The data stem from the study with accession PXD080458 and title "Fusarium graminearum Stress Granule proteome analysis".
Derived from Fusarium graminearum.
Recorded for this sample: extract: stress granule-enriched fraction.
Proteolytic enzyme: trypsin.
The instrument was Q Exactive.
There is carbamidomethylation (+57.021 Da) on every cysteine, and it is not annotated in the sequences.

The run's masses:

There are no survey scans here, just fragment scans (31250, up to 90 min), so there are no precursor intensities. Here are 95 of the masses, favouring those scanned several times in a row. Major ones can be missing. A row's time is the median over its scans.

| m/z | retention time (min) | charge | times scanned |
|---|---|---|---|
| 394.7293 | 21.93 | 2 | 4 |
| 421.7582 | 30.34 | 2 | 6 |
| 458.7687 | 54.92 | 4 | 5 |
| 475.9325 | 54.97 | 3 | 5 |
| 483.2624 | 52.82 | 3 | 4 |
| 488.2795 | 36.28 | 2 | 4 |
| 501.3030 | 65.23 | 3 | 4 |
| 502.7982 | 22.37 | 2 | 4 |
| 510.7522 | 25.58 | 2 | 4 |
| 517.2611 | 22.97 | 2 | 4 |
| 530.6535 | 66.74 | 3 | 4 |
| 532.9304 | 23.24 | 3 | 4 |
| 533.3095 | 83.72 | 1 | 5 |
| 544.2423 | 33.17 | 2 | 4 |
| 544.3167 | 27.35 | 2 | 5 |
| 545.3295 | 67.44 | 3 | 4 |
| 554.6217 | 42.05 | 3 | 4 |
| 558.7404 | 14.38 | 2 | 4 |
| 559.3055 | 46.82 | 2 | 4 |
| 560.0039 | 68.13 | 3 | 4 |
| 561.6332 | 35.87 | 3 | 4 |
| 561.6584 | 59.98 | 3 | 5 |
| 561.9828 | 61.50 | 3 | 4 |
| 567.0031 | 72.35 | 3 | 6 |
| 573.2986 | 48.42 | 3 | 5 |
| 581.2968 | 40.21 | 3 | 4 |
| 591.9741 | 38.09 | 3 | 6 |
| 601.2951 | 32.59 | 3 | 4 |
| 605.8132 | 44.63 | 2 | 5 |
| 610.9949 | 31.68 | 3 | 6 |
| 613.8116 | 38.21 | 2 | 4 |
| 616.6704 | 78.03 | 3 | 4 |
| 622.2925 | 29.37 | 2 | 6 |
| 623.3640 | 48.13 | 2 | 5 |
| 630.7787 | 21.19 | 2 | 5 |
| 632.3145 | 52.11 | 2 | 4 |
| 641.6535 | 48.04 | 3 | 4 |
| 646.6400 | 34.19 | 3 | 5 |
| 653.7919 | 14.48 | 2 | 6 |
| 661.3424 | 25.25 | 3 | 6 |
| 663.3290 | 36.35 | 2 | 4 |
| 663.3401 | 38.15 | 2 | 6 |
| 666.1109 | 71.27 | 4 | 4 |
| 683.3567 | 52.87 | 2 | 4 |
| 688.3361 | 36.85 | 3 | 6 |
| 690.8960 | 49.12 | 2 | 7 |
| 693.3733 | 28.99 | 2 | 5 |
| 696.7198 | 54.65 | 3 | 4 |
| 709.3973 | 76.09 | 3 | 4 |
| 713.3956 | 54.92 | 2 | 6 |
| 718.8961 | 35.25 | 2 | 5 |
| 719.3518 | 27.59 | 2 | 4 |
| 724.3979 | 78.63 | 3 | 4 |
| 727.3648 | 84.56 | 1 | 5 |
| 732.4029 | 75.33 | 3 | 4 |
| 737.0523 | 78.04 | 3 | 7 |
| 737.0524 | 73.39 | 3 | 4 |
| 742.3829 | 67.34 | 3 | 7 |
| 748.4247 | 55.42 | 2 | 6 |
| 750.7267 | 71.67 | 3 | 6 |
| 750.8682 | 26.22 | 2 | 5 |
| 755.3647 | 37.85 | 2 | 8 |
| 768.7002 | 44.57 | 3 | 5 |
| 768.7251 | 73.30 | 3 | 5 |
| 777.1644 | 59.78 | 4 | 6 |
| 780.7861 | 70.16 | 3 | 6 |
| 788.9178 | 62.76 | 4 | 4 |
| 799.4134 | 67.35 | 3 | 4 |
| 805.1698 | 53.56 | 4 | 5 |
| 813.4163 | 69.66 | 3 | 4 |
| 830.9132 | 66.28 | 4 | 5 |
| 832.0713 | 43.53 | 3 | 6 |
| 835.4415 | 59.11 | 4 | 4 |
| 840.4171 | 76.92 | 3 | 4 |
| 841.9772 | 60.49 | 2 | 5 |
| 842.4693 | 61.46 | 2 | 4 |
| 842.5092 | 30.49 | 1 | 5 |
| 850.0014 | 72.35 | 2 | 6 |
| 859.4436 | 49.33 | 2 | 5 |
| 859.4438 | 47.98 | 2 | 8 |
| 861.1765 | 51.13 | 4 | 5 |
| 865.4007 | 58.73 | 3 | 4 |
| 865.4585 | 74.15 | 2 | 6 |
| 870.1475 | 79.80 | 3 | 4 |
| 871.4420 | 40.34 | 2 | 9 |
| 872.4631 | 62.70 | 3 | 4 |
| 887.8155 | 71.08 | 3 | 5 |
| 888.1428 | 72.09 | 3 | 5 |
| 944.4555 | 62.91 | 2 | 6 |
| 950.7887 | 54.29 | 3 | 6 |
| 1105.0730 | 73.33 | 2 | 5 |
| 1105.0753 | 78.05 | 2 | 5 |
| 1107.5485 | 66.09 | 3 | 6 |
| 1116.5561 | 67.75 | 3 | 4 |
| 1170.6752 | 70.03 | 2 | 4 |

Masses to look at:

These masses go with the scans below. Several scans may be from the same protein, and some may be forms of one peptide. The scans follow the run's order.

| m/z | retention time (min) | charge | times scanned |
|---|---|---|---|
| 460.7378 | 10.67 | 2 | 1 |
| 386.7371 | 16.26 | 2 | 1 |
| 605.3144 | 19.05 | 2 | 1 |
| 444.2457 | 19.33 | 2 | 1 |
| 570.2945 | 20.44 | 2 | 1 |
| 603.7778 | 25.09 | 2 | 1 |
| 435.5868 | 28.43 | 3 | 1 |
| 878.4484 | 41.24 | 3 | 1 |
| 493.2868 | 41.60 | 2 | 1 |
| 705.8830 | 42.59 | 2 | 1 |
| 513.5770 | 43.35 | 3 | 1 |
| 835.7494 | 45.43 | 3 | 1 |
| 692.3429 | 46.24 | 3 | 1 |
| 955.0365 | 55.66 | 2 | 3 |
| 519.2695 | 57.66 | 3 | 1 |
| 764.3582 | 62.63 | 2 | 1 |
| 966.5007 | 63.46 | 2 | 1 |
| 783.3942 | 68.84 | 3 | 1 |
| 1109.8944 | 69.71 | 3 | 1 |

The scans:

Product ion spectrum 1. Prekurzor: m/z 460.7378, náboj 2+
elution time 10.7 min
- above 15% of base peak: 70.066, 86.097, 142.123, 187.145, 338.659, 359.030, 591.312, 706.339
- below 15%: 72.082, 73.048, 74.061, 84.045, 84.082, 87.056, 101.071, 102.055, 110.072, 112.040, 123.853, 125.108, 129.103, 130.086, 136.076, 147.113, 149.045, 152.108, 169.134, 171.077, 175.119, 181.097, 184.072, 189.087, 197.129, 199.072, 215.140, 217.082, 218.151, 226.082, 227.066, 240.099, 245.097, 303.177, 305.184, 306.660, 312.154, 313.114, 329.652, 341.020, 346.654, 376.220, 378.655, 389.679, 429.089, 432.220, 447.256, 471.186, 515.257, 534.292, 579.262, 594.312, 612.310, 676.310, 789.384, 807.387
Suggested sequence: LTDGSAASAK (0.99)
From: SAC domain-containing protein (FUG_LOCUS541943, A0A2H3HCR8, Gibberella zeae)
Fragment ions: y(1) (147.113), y(2) (218.151), y(3) (305.184), y(4) (376.220), y(5) (447.256), y(6) (534.292), y(7) (591.312), y(8) (706.339), y(9) (807.387), b(2) (215.140), y(1)-H2O (129.103), y(1)-NH3 (130.086), b(2)-H2O (197.129), b(3)-H2O (312.154), a(2) (187.145), int. TD-CO (189.087), int. TD-H2O (199.072), int. TD (217.082), immonium T (74.061), immonium K-NH3 (84.082), immonium L/I (86.097)

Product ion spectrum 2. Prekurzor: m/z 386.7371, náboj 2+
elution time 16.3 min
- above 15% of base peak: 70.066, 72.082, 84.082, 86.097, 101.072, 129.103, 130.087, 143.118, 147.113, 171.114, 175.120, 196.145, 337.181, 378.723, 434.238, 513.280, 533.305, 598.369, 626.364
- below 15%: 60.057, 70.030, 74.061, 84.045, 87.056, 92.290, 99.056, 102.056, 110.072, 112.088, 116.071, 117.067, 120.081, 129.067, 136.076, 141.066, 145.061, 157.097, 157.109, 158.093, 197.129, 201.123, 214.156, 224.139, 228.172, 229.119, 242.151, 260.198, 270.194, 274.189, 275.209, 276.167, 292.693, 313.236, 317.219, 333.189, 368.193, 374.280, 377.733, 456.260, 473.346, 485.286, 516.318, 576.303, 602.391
Suggested sequence: RIDAGLK (0.40)
From: MOSC domain-containing protein (FUG_LOCUS72844, A0A4U9EH24, Gibberella zeae), if the peptide is right
Fragment ions: y(1) (147.113), y(2) (260.198), y(3) (317.219), b(2) (270.194), b(4) (456.260), b(5) (513.280), b(6) (626.364), y(1)-H2O (129.103), y(1)-NH3 (130.087), b(3)-NH3 (368.193), a(5) (485.286), a(6) (598.369), prec-H2O(2+) (377.733), int. AGL (242.151), immonium K-NH3 (84.082), immonium L/I (86.097), immonium R-NH3 (112.088)

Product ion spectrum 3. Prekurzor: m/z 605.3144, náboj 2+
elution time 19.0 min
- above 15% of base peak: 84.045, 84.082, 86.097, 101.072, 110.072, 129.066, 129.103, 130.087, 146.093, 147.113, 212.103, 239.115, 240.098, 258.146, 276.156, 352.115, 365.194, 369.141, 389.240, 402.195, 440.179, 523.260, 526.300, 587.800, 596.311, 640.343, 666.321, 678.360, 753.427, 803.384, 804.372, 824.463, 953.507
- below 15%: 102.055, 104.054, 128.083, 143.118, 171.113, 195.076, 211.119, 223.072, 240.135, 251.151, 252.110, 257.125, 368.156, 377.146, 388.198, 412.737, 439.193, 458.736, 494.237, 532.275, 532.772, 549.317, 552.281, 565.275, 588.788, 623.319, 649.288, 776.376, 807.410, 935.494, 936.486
Suggested sequence: QQEALNHLEK (0.99)
From: Chromosome 1, complete genome (FGRAMPH1_01T07659, I1S0M2, Gibberella zeae)
Fragment ions: y(1) (147.113), y(2) (276.156), y(3) (389.240), y(4) (526.300), y(5) (640.343), y(6) (753.427), y(7) (824.463), y(7)(2+) (412.737), y(8) (953.507), b(2) (257.125), y(1)-H2O (129.103), y(1)-NH3 (130.087), y(2)-H2O (258.146), y(5)-NH3 (623.319), y(8)-H2O (935.494), y(8)-NH3 (936.486), y(9)-NH3(2+) (532.772), b(2)-H2O (239.115), b(2)-NH3 (240.098), b(3)-H2O (368.156), b(3)-NH3 (369.141), b(4)-H2O (439.193), b(4)-NH3 (440.179), b(5)-H2O (552.281), b(6)-H2O (666.321), b(7)-H2O (803.384), b(7)-NH3 (804.372), b(7)-H2O(2+) (402.195), b(8)-H2O(2+) (458.736), b(9)-H2O(2+) (523.260), a(1) (101.072), prec-H2O(2+) (596.311), int. HL (251.151), int. NH (252.110), int. LNH (365.194), int. NHLE (494.237), immonium E-H2O (84.045), immonium K-NH3 (84.082), immonium L/I (86.097), immonium E (102.055), immonium H (110.072)

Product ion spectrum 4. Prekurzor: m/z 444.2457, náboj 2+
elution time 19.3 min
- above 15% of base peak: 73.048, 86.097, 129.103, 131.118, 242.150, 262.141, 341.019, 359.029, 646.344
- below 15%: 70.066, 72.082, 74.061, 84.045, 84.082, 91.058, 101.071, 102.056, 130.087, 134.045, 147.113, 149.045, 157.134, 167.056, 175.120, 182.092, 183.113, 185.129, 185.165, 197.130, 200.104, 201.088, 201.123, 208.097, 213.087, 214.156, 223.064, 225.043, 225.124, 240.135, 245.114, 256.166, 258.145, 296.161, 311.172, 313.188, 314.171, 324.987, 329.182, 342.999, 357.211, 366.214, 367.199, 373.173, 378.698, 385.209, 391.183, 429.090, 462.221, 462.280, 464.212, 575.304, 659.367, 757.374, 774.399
Suggested sequence: LQAIAEKD (0.99)
From: Chromosome 1, complete genome (FGRAMPH1_01T07659, I1S0M2, Gibberella zeae)
Fragment ions: y(1) (134.045), y(2) (262.141), y(3) (391.183), y(4) (462.221), y(5) (575.304), y(6) (646.344), y(7) (774.399), b(2) (242.150), b(3) (313.188), y(2)-NH3 (245.114), y(3)-H2O (373.173), y(7)-NH3 (757.374), y(7)-H2O(2+) (378.698), b(2)-NH3 (225.124), b(3)-NH3 (296.161), a(2) (214.156), int. AI-CO (157.134), int. AI (185.129), int. QA (200.104), int. AE (201.088), int. EK-H2O (240.135), int. AIA (256.166), int. EK (258.145), int. AEK-H2O (311.172), int. IAE (314.171), int. AEK (329.182), int. AIAE (385.209), immonium E-H2O (84.045), immonium K-NH3 (84.082), immonium L/I (86.097), immonium Q (101.071), immonium E (102.056)

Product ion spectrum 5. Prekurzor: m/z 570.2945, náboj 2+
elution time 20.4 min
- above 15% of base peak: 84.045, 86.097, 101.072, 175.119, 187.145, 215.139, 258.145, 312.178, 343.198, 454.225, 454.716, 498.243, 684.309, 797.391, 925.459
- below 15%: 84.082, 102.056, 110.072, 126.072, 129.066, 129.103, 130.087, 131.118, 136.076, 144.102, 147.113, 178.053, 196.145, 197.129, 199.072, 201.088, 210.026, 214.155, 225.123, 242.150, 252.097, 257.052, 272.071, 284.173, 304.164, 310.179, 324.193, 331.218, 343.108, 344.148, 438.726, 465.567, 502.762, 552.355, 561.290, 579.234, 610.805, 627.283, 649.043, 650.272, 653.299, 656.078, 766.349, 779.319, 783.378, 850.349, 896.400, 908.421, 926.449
Suggested sequence: TLQIGEGEHR (0.99)
From: MOSC domain-containing protein (FUG_LOCUS72844, A0A4U9EH24, Gibberella zeae)
Fragment ions: y(1) (175.119), y(2) (312.178), y(4) (498.243), y(5) (627.283), y(6) (684.309), y(7) (797.391), y(8) (925.459), b(2) (215.139), b(3) (343.198), y(8)-NH3 (908.421), y(8)-H2O(2+) (454.225), y(8)-NH3(2+) (454.716), b(2)-H2O (197.129), a(2) (187.145), prec-H2O(2+) (561.290), int. LQ-CO (214.155), int. LQ (242.150), immonium E-H2O (84.045), immonium L/I (86.097), immonium Q (101.072), immonium E (102.056), immonium H (110.072)

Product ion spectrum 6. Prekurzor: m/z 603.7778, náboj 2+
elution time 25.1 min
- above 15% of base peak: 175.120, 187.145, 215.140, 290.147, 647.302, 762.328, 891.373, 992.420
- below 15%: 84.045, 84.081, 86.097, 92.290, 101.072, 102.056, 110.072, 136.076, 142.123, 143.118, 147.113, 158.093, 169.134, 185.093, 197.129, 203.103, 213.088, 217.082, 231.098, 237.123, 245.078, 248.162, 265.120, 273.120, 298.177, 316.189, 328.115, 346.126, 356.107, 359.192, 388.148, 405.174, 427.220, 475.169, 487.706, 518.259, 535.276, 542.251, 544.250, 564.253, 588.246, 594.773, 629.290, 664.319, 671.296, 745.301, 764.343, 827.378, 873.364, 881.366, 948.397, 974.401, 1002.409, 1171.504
Suggested sequence: TLTEDEIDDR (0.99)
From: Chromosome 1, complete genome (FGRAMPH1_01T07659, I1S0M2, Gibberella zeae)
Fragment ions: y(1) (175.120), y(2) (290.147), y(3) (405.174), y(4) (518.259), y(5) (647.302), y(6) (762.328), y(7) (891.373), y(8) (992.420), b(2) (215.140), b(3) (316.189), y(1)-NH3 (158.093), y(2)-NH3 (273.120), y(3)-NH3 (388.148), y(5)-H2O (629.290), y(6)-NH3 (745.301), y(7)-H2O (873.364), y(8)-H2O (974.401), y(8)-H2O(2+) (487.706), y(9)-H2O(2+) (544.250), b(2)-H2O (197.129), b(3)-H2O (298.177), b(4)-H2O (427.220), b(5)-H2O (542.251), b(6)-H2O (671.296), a(2) (187.145), prec-H2O(2+) (594.773), int. TE-CO (203.103), int. TE-H2O (213.088), int. ED-CO (217.082), int. TE (231.098), int. ED (245.078), int. TED-H2O (328.115), int. TED (346.126), int. TEDE (475.169), immonium E-H2O (84.045), immonium L/I (86.097), immonium E (102.056)
Another precursor seems to contribute: TYGQTSNEVYESAETK, 3+, precursor 602.94. Ions: y(1) (147.113), y(2) (248.162), b(2) (265.120), y(5) (535.276), y(6) (664.319), y(7) (827.378), b(8) (881.366)

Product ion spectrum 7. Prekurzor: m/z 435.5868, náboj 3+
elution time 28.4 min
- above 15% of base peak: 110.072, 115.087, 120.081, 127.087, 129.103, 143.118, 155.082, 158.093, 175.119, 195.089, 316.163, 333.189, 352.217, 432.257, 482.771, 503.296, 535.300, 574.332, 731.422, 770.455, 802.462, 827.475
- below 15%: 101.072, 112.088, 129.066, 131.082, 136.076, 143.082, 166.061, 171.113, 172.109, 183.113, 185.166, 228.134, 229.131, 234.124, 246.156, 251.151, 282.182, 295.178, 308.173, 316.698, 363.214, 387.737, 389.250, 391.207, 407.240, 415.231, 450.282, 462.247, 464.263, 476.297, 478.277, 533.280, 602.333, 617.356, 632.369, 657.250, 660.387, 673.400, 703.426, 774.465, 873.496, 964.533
Suggested sequence: AGVIHGPVAAVSAR (0.99)
From: Uncharacterized protein (FUG_LOCUS356365, A0A4E9DJ91, Gibberella zeae)
Fragment ions: y(1) (175.119), y(2) (246.156), y(3) (333.189), y(4) (432.257), y(5) (503.296), y(6) (574.332), y(7) (673.400), y(8) (770.455), y(9) (827.475), y(10) (964.533), y(10)(2+) (482.771), y(13)(2+) (617.356), b(2) (129.066), b(3) (228.134), b(5) (478.277), b(6) (535.300), b(8) (731.422), b(9) (802.462), b(10) (873.496), y(1)-NH3 (158.093), y(2)-NH3 (229.131), y(3)-NH3 (316.163), y(4)-NH3 (415.231), a(2) (101.072), a(5) (450.282), a(8) (703.426), a(9) (774.465), int. AA-CO (115.087), int. GP-CO (127.087), int. AA (143.082), int. VA-CO (143.118), int. GP (155.082), int. VA (171.113), int. HG (195.089), int. IH (251.151), int. IHG (308.173), int. HGPV (391.207), int. GVIH (407.240), immonium H (110.072), immonium R-NH3 (112.088)

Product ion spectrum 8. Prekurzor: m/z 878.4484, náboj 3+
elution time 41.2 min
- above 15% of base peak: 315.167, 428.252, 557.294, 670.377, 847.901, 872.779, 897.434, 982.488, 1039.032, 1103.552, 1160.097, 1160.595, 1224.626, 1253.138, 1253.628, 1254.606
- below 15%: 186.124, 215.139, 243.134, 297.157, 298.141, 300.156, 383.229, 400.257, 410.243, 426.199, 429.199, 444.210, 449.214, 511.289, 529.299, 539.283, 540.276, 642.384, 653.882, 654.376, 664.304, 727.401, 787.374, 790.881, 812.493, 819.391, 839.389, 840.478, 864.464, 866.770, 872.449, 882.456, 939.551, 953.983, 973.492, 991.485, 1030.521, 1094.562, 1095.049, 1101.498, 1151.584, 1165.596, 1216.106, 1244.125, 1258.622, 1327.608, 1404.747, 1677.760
Suggested sequence: KGEIEIGIVGGPRPEGQEGTYSGFR (0.99)
From: Chromosome 1, complete genome (FGRAMPH1_01T07659, I1S0M2, Gibberella zeae)
Fragment ions: y(7) (787.374), y(10) (1101.498), y(12) (1327.608), y(12)(2+) (664.304), y(14)(2+) (790.881), y(15)(2+) (819.391), y(16)(2+) (847.901), y(17)(2+) (897.434), y(18)(2+) (953.983), y(19)(2+) (982.488), y(20)(2+) (1039.032), y(21)(2+) (1103.552), y(22)(2+) (1160.097), y(23)(2+) (1224.626), y(24)(2+) (1253.138), b(2) (186.124), b(3) (315.167), b(4) (428.252), b(5) (557.294), b(6) (670.377), b(7) (727.401), b(8) (840.478), b(9) (939.551), b(13)(2+) (653.882), y(4)-NH3 (449.214), y(16)-NH3 (1677.760), y(16)-NH3(2+) (839.389), y(19)-H2O(2+) (973.492), y(20)-NH3(2+) (1030.521), y(21)-H2O(2+) (1094.562), y(21)-NH3(2+) (1095.049), y(22)-NH3(2+) (1151.584), y(23)-NH3(2+) (1216.106), y(24)-H2O(2+) (1244.125), b(3)-H2O (297.157), b(3)-NH3 (298.141), b(4)-H2O (410.243), b(5)-H2O (539.283), b(5)-NH3 (540.276), a(4) (400.257), a(5) (529.299), a(6) (642.384), a(8) (812.493), prec-H2O(3+) (872.449), prec-NH3(3+) (872.779), int. EI-CO (215.139), int. EI (243.134), int. GEI (300.156), int. GEIE (429.199), y(22)(2+) M+1 (1160.595), y(24)(2+) M+1 (1253.628)

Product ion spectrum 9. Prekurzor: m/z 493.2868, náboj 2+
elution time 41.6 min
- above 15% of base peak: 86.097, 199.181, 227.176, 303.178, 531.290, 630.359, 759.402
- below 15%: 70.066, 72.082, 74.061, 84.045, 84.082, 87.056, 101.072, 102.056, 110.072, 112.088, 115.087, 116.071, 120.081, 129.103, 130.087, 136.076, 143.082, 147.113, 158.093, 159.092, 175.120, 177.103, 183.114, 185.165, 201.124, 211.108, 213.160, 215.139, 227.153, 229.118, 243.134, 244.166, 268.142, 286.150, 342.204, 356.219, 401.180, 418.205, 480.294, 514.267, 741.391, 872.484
Suggested sequence: LLEVLDGAR (0.99)
From: Uncharacterized protein (FUG_LOCUS356365, A0A4E9DJ91, Gibberella zeae)
Fragment ions: y(1) (175.120), y(3) (303.178), y(4) (418.205), y(5) (531.290), y(6) (630.359), y(7) (759.402), y(8) (872.484), b(2) (227.176), b(3) (356.219), y(1)-NH3 (158.093), y(3)-NH3 (286.150), y(4)-NH3 (401.180), y(5)-NH3 (514.267), y(7)-H2O (741.391), a(2) (199.181), int. VL-CO (185.165), int. EV-CO (201.124), int. EV-H2O (211.108), int. VL (213.160), int. LE-CO (215.139), int. EV (229.118), int. LE (243.134), int. LEV (342.204), immonium V (72.082), immonium E-H2O (84.045), immonium L/I (86.097), immonium E (102.056), immonium R-NH3 (112.088)

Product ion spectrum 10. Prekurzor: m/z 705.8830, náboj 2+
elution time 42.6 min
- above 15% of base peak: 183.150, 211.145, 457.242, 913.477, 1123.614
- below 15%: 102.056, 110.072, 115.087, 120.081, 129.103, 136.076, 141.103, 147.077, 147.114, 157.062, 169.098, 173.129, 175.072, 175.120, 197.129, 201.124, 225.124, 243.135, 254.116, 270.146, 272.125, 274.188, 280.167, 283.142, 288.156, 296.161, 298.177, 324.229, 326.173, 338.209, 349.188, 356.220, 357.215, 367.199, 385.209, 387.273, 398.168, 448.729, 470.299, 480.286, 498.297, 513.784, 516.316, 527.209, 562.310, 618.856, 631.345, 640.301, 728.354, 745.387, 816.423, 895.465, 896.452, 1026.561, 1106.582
Suggested sequence: SSLPLPANDEIVR (0.99)
From: MOSC domain-containing protein (FUG_LOCUS72844, A0A4U9EH24, Gibberella zeae)
Fragment ions: y(1) (175.120), y(2) (274.188), y(3) (387.273), y(4) (516.316), y(5) (631.345), y(6) (745.387), y(7) (816.423), y(8) (913.477), y(8)(2+) (457.242), y(9) (1026.561), y(9)(2+) (513.784), y(10) (1123.614), y(10)(2+) (562.310), y(11)(2+) (618.856), b(2) (175.072), b(3) (288.156), b(4) (385.209), b(5) (498.297), y(6)-NH3 (728.354), y(8)-NH3 (896.452), y(8)-NH3(2+) (448.729), y(10)-NH3 (1106.582), b(2)-H2O (157.062), b(3)-H2O (270.146), b(4)-H2O (367.199), b(5)-H2O (480.286), a(2) (147.077), a(4) (357.215), a(5) (470.299), int. PA-CO (141.103), int. PA (169.098), int. SL-CO (173.129), int. LP-CO (183.150), int. SL (201.124), int. LP (211.145), int. EI-H2O (225.124), int. EI (243.135), int. SLP-H2O (280.167), int. PAN (283.142), int. SLP (298.177), int. LPL (324.229), int. PAND (398.168), int. PANDE (527.209), immonium E (102.056)

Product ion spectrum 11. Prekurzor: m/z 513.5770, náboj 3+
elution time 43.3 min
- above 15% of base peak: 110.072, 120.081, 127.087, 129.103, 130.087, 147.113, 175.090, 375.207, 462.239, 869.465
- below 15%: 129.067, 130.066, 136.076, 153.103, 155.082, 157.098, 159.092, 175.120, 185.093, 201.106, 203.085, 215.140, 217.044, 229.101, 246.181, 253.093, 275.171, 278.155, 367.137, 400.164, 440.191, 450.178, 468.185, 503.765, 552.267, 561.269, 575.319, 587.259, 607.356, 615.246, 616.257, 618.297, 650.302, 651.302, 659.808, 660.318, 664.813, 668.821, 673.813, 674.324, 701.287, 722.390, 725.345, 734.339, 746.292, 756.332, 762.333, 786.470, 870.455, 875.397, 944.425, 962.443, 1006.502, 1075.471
Suggested sequence: AMTNDHFFISPMK (0.99)
From: MOSC domain-containing protein (FUG_LOCUS72844, A0A4U9EH24, Gibberella zeae)
Fragment ions: y(1) (147.113), y(2) (278.155), y(3) (375.207), y(4) (462.239), y(5) (575.319), y(6) (722.390), y(7) (869.465), y(8) (1006.502), y(8)(2+) (503.765), y(9)(2+) (561.269), y(10)(2+) (618.297), y(11)(2+) (668.821), y(12)(2+) (734.339), b(2) (203.085), y(1)-H2O (129.103), y(1)-NH3 (130.087), y(9)-H2O(2+) (552.267), y(11)-H2O(2+) (659.808), y(11)-NH3(2+) (660.318), y(12)-H2O(2+) (725.345), b(4)-H2O (400.164), a(2) (175.090), int. SP-CO (157.098), int. SP (185.093), int. PM-CO (201.106), int. PM (229.101), int. DH (253.093), int. NDH (367.137), int. TNDH (468.185), immonium H (110.072), immonium F (120.081)

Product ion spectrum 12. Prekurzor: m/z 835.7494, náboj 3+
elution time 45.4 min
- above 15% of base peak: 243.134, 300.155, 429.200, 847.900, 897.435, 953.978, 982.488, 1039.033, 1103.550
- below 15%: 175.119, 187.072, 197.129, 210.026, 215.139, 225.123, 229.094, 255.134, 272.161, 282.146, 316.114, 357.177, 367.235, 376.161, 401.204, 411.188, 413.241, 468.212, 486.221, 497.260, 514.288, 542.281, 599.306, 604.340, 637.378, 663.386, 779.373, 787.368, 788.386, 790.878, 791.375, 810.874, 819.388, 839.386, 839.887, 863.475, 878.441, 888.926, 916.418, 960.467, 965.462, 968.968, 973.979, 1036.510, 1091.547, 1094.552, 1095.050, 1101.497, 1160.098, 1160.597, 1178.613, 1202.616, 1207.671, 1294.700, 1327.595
Against scan 8, this peptide measures about 128.10 Da lighter. The peaks in common include scan 8's y(15)(2+), y(16)(2+), y(17)(2+), y(18)(2+), y(19)(2+), y(20)(2+), y(21)(2+) and y(22)(2+). Shifted by that mass: scan 8's b(3) to 187.072 (b(2) here), b(4) to 300.155 (b(3) here), b(5) to 429.200 (b(4) here), b(6) to 542.281 (b(5) here), b(7) to 599.306 (b(6) here).
Suggested sequence: GEIEIGIVGGPRPEGQEGTYSGFR (0.99)
From: Chromosome 1, complete genome (FGRAMPH1_01T07659, I1S0M2, Gibberella zeae)
Fragment ions: y(1) (175.119), y(8) (916.418), y(10) (1101.497), y(12) (1327.595), y(14)(2+) (790.878), y(15)(2+) (819.388), y(16)(2+) (847.900), y(17)(2+) (897.435), y(18)(2+) (953.978), y(19)(2+) (982.488), y(20)(2+) (1039.033), y(21)(2+) (1103.550), y(22)(2+) (1160.098), b(2) (187.072), b(3) (300.155), b(4) (429.200), b(5) (542.281), b(6) (599.306), y(15)-NH3(2+) (810.874), y(16)-NH3(2+) (839.386), y(17)-NH3(2+) (888.926), y(19)-NH3(2+) (973.979), y(21)-H2O(2+) (1094.552), b(3)-H2O (282.146), b(4)-H2O (411.188), a(3) (272.161), a(4) (401.204), a(5) (514.288), int. EI-CO (215.139), int. EI-H2O (225.123), int. EI (243.134), int. IEIG (413.241), y(14)(2+) M+1 (791.375), y(16)-NH3(2+) M+1 (839.887), y(22)(2+) M+1 (1160.597)

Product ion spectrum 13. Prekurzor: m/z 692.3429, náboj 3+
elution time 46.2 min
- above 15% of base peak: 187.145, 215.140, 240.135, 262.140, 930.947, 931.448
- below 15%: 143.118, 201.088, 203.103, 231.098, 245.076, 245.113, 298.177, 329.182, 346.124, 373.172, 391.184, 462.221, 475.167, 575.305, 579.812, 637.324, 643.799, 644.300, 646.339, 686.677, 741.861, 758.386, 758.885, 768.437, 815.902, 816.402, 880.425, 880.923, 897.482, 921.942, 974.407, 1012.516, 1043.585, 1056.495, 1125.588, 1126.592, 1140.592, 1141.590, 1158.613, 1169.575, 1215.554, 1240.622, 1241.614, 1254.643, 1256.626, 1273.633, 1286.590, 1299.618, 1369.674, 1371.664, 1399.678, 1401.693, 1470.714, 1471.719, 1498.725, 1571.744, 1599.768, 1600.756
Compared with scan 6, this peptide measures about 868.47 Da heavier. The peaks in common include that scan's b(2). Moved by the same mass: scan 6's y(1) to 1043.585 (y(9) here), y(2) to 1158.613 (y(10) here), y(3) to 1273.633 (y(11) here).
Suggested sequence: TLTEDEIDDRLQAIAEKD (0.99)
From: Chromosome 1, complete genome (FGRAMPH1_01T07659, I1S0M2, Gibberella zeae)
Fragment ions: y(2) (262.140), y(3) (391.184), y(4) (462.221), y(5) (575.305), y(6) (646.339), y(9) (1043.585), y(10) (1158.613), y(10)(2+) (579.812), y(11) (1273.633), y(11)(2+) (637.324), y(13)(2+) (758.386), y(14)(2+) (815.902), y(15)(2+) (880.425), y(16)(2+) (930.947), b(2) (215.140), y(2)-NH3 (245.113), y(3)-H2O (373.172), y(10)-NH3 (1141.590), y(11)-NH3 (1256.626), y(16)-H2O(2+) (921.942), b(3)-H2O (298.177), b(13)-H2O(2+) (741.861), a(2) (187.145), int. AE (201.088), int. TE-CO (203.103), int. TE (231.098), int. ED (245.076), int. AEK (329.182), int. TED (346.124), int. TEDE (475.167), y(13)(2+) M+1 (758.885), y(14)(2+) M+1 (816.402), y(15)(2+) M+1 (880.923), y(16)(2+) M+1 (931.448)

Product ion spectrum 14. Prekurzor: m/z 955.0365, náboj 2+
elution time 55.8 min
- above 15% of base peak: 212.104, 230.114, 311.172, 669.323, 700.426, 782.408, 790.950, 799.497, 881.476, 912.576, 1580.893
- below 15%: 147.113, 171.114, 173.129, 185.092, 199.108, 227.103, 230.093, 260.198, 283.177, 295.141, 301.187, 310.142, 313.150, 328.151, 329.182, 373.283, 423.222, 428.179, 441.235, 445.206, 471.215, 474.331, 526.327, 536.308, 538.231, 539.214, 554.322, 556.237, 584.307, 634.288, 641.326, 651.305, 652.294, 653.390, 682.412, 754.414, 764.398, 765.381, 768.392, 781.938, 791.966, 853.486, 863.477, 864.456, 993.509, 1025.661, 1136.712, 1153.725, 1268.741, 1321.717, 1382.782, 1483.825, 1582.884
Suggested sequence: no peptide assigned

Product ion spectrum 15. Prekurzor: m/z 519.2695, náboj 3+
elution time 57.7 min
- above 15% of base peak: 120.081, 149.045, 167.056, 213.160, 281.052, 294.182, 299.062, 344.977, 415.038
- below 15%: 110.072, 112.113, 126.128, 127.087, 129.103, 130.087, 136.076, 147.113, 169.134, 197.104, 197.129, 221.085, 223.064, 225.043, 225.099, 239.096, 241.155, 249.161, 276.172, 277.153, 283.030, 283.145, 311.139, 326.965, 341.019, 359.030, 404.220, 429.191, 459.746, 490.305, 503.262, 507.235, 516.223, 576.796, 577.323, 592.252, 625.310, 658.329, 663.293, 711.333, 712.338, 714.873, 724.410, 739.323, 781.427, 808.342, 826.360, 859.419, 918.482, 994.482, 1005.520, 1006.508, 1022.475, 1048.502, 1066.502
Suggested sequence: no peptide assigned

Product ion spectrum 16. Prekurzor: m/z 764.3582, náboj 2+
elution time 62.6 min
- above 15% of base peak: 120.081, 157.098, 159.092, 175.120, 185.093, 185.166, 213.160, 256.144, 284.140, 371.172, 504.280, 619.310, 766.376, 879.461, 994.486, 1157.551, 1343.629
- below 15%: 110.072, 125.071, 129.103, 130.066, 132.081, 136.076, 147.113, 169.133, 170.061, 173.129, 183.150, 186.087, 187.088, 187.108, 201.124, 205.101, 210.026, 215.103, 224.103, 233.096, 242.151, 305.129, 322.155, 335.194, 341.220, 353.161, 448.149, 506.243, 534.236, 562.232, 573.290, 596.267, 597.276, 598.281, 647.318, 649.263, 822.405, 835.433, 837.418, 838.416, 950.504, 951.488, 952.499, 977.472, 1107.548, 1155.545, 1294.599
Suggested sequence: SPWYDLFDTVER (0.99)
From: Uncharacterized protein (FUG_LOCUS356365, A0A4E9DJ91, Gibberella zeae)
Fragment ions: y(1) (175.120), y(4) (504.280), y(5) (619.310), y(6) (766.376), y(7) (879.461), y(8) (994.486), y(9) (1157.551), y(10) (1343.629), b(2) (185.093), b(3) (371.172), b(4) (534.236), b(5) (649.263), b(3)-H2O (353.161), a(2) (157.098), a(4) (506.243), int. TV-CO (173.129), int. TV (201.124), int. PW-CO (256.144), int. PW (284.140), int. PWYD (562.232), immonium F (120.081), immonium Y (136.076), immonium W (159.092)

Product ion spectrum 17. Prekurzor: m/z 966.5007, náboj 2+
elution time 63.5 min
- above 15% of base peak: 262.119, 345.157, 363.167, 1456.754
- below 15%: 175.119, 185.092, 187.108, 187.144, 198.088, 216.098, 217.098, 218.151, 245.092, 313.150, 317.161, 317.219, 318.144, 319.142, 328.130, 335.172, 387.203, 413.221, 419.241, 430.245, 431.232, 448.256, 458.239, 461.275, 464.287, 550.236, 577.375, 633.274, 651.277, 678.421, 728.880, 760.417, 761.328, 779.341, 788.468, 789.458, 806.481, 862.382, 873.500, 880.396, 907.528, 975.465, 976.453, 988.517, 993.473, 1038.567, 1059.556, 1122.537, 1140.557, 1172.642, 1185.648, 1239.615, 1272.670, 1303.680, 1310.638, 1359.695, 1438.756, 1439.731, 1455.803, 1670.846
Suggested sequence: FNTLPSSFMTQTLFVAK (0.99)
From: MOSC domain-containing protein (FUG_LOCUS72844, A0A4U9EH24, Gibberella zeae)
Fragment ions: y(2) (218.151), y(3) (317.219), y(4) (464.287), y(5) (577.375), y(6) (678.421), y(7) (806.481), y(8) (907.528), y(9) (1038.567), y(11) (1272.670), y(12) (1359.695), y(13) (1456.754), y(13)(2+) (728.880), b(2) (262.119), b(3) (363.167), y(7)-H2O (788.468), y(7)-NH3 (789.458), y(13)-H2O (1438.756), y(13)-NH3 (1439.731), b(2)-NH3 (245.092), b(3)-H2O (345.157), b(4)-H2O (458.239), a(3) (335.172), int. PS (185.092), int. NT-H2O (198.088), int. NT (216.098), int. TLFV (461.275), int. PSSFM (550.236)

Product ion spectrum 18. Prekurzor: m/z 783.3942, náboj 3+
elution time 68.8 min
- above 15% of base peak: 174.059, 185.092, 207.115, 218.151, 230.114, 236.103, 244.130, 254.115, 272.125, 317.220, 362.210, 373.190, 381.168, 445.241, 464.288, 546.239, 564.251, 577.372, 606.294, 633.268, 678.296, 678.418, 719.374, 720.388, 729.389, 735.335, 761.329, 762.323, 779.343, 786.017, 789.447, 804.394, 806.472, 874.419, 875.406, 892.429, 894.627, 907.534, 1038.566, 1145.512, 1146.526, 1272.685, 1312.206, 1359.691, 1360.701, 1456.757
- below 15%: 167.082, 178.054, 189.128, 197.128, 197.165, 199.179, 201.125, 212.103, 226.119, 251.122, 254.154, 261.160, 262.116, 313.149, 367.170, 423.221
Compared with scan 17, this peptide measures about 416.17 Da heavier. Recurring here: scan 17's y(5), y(6), y(7), y(8), y(9), y(11), y(12) and y(13). Shifted by that mass: scan 17's b(2) to 678.296 (b(5) here), b(3) to 779.343 (b(6) here).
Suggested sequence: [Acetyl]-MDKFNTLPSSFMTQTLFVAK (0.99)
From: MOSC domain-containing protein (FUG_LOCUS72844, A0A4U9EH24, Gibberella zeae)
Fragment ions: y(2) (218.151), y(3) (317.220), y(4) (464.288), y(5) (577.372), y(6) (678.418), y(7) (806.472), y(8) (907.534), y(9) (1038.566), y(11) (1272.685), y(12) (1359.691), y(13) (1456.757), b(1) (174.059), b(4) (564.251), b(5) (678.296), b(6) (779.343), b(7) (892.429), y(2)-NH3 (201.125), y(7)-NH3 (789.447), b(4)-H2O (546.239), b(6)-H2O (761.329), b(6)-NH3 (762.323), b(6)-H2O(2+) (381.168), b(7)-H2O (874.419), b(7)-NH3 (875.406), b(10)-NH3 (1146.526), int. PS-H2O (167.082), int. PS (185.092), int. TQ-H2O (212.103), int. TQ (230.114), int. DK (244.130), int. PSS-H2O (254.115), int. LF (261.160), int. PSS (272.125), int. TLF (362.210), y(12) M+1 (1360.701)

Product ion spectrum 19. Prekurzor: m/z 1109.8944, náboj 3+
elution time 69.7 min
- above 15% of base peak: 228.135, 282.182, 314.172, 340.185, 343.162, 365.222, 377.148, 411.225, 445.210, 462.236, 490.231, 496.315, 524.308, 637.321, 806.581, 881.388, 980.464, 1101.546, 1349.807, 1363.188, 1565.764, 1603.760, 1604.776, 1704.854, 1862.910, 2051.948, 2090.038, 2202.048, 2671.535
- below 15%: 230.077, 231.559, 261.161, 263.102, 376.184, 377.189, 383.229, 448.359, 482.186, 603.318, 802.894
Suggested sequence: INDFIPLAEIPELGTTPEFHIVEDPYTEK (0.90)
From: Clustered mitochondria protein homolog (CLU1, A0A4E9EKQ8, Gibberella zeae)
Fragment ions: y(5) (637.321), y(7) (881.388), y(8) (980.464), y(13) (1603.760), y(16) (1862.910), y(19) (2202.048), y(19)(2+) (1101.546), y(24)(2+) (1363.188), b(2) (228.135), b(3) (343.162), b(4) (490.231), b(5) (603.318), a(4) (462.236), int. ND (230.077), int. FI (261.161), int. DF (263.102), int. PLA (282.182), int. LAE (314.172), int. EIP (340.185), int. NDF (377.148), int. PLAE (411.225), int. PLAEI (524.308), y(13) M+1 (1604.776)

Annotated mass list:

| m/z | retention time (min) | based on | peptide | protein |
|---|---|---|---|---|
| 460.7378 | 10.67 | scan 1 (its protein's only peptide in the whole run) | LTDGSAASAK | SAC domain-containing protein (A0A2H3HCR8) (rests on one peptide) |
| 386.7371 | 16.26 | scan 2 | RIDAGLK (only a guess) | MOSC domain-containing protein (A0A4U9EH24), if the peptide is right |
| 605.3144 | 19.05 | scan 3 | QQEALNHLEK | Chromosome 1, complete genome (I1S0M2) |
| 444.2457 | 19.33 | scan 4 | LQAIAEKD | Chromosome 1, complete genome (I1S0M2) |
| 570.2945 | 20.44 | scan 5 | TLQIGEGEHR | MOSC domain-containing protein (A0A4U9EH24) |
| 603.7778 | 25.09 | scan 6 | TLTEDEIDDR | Chromosome 1, complete genome (I1S0M2) |
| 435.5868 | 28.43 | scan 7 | AGVIHGPVAAVSAR | Uncharacterized protein (A0A4E9DJ91) |
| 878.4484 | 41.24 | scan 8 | KGEIEIGIVGGPRPEGQEGTYSGFR | Chromosome 1, complete genome (I1S0M2) |
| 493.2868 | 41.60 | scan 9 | LLEVLDGAR | Uncharacterized protein (A0A4E9DJ91) |
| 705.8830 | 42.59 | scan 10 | SSLPLPANDEIVR | MOSC domain-containing protein (A0A4U9EH24) |
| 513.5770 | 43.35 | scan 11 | AMTNDHFFISPMK | MOSC domain-containing protein (A0A4U9EH24) |
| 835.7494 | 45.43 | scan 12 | GEIEIGIVGGPRPEGQEGTYSGFR | Chromosome 1, complete genome (I1S0M2) |
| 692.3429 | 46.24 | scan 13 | TLTEDEIDDRLQAIAEKD | Chromosome 1, complete genome (I1S0M2) |
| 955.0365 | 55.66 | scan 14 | not assigned | - |
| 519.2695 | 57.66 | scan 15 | not assigned | - |
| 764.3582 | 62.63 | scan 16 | SPWYDLFDTVER | Uncharacterized protein (A0A4E9DJ91) |
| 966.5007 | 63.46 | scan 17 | FNTLPSSFMTQTLFVAK | MOSC domain-containing protein (A0A4U9EH24) |
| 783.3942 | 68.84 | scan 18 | [Acetyl]-MDKFNTLPSSFMTQTLFVAK | MOSC domain-containing protein (A0A4U9EH24) |
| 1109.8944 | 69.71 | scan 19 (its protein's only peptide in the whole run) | INDFIPLAEIPELGTTPEFHIVEDPYTEK | CLU1 (rests on one peptide) |

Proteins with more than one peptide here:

- Scans 3, 4, 6, 8, 12 and 13: 6 peptides of Chromosome 1, complete genome (FGRAMPH1_01T07659, I1S0M2, Gibberella zeae). These scans cover residues 169-178 and 211-253 of its 253 residues.
- Scans 5, 10, 11, 17 and 18: 5 peptides of MOSC domain-containing protein (FUG_LOCUS72844, A0A4U9EH24, Gibberella zeae). These scans cover residues 1-20, 44-56, 258-267 and 338-350 of its 350 residues. Scan 2 may belong here too.
- Scans 7, 9 and 16: 3 peptides of Uncharacterized protein (FUG_LOCUS356365, A0A4E9DJ91, Gibberella zeae). These scans cover residues 297-310, 464-472 and 489-500 of its 530 residues.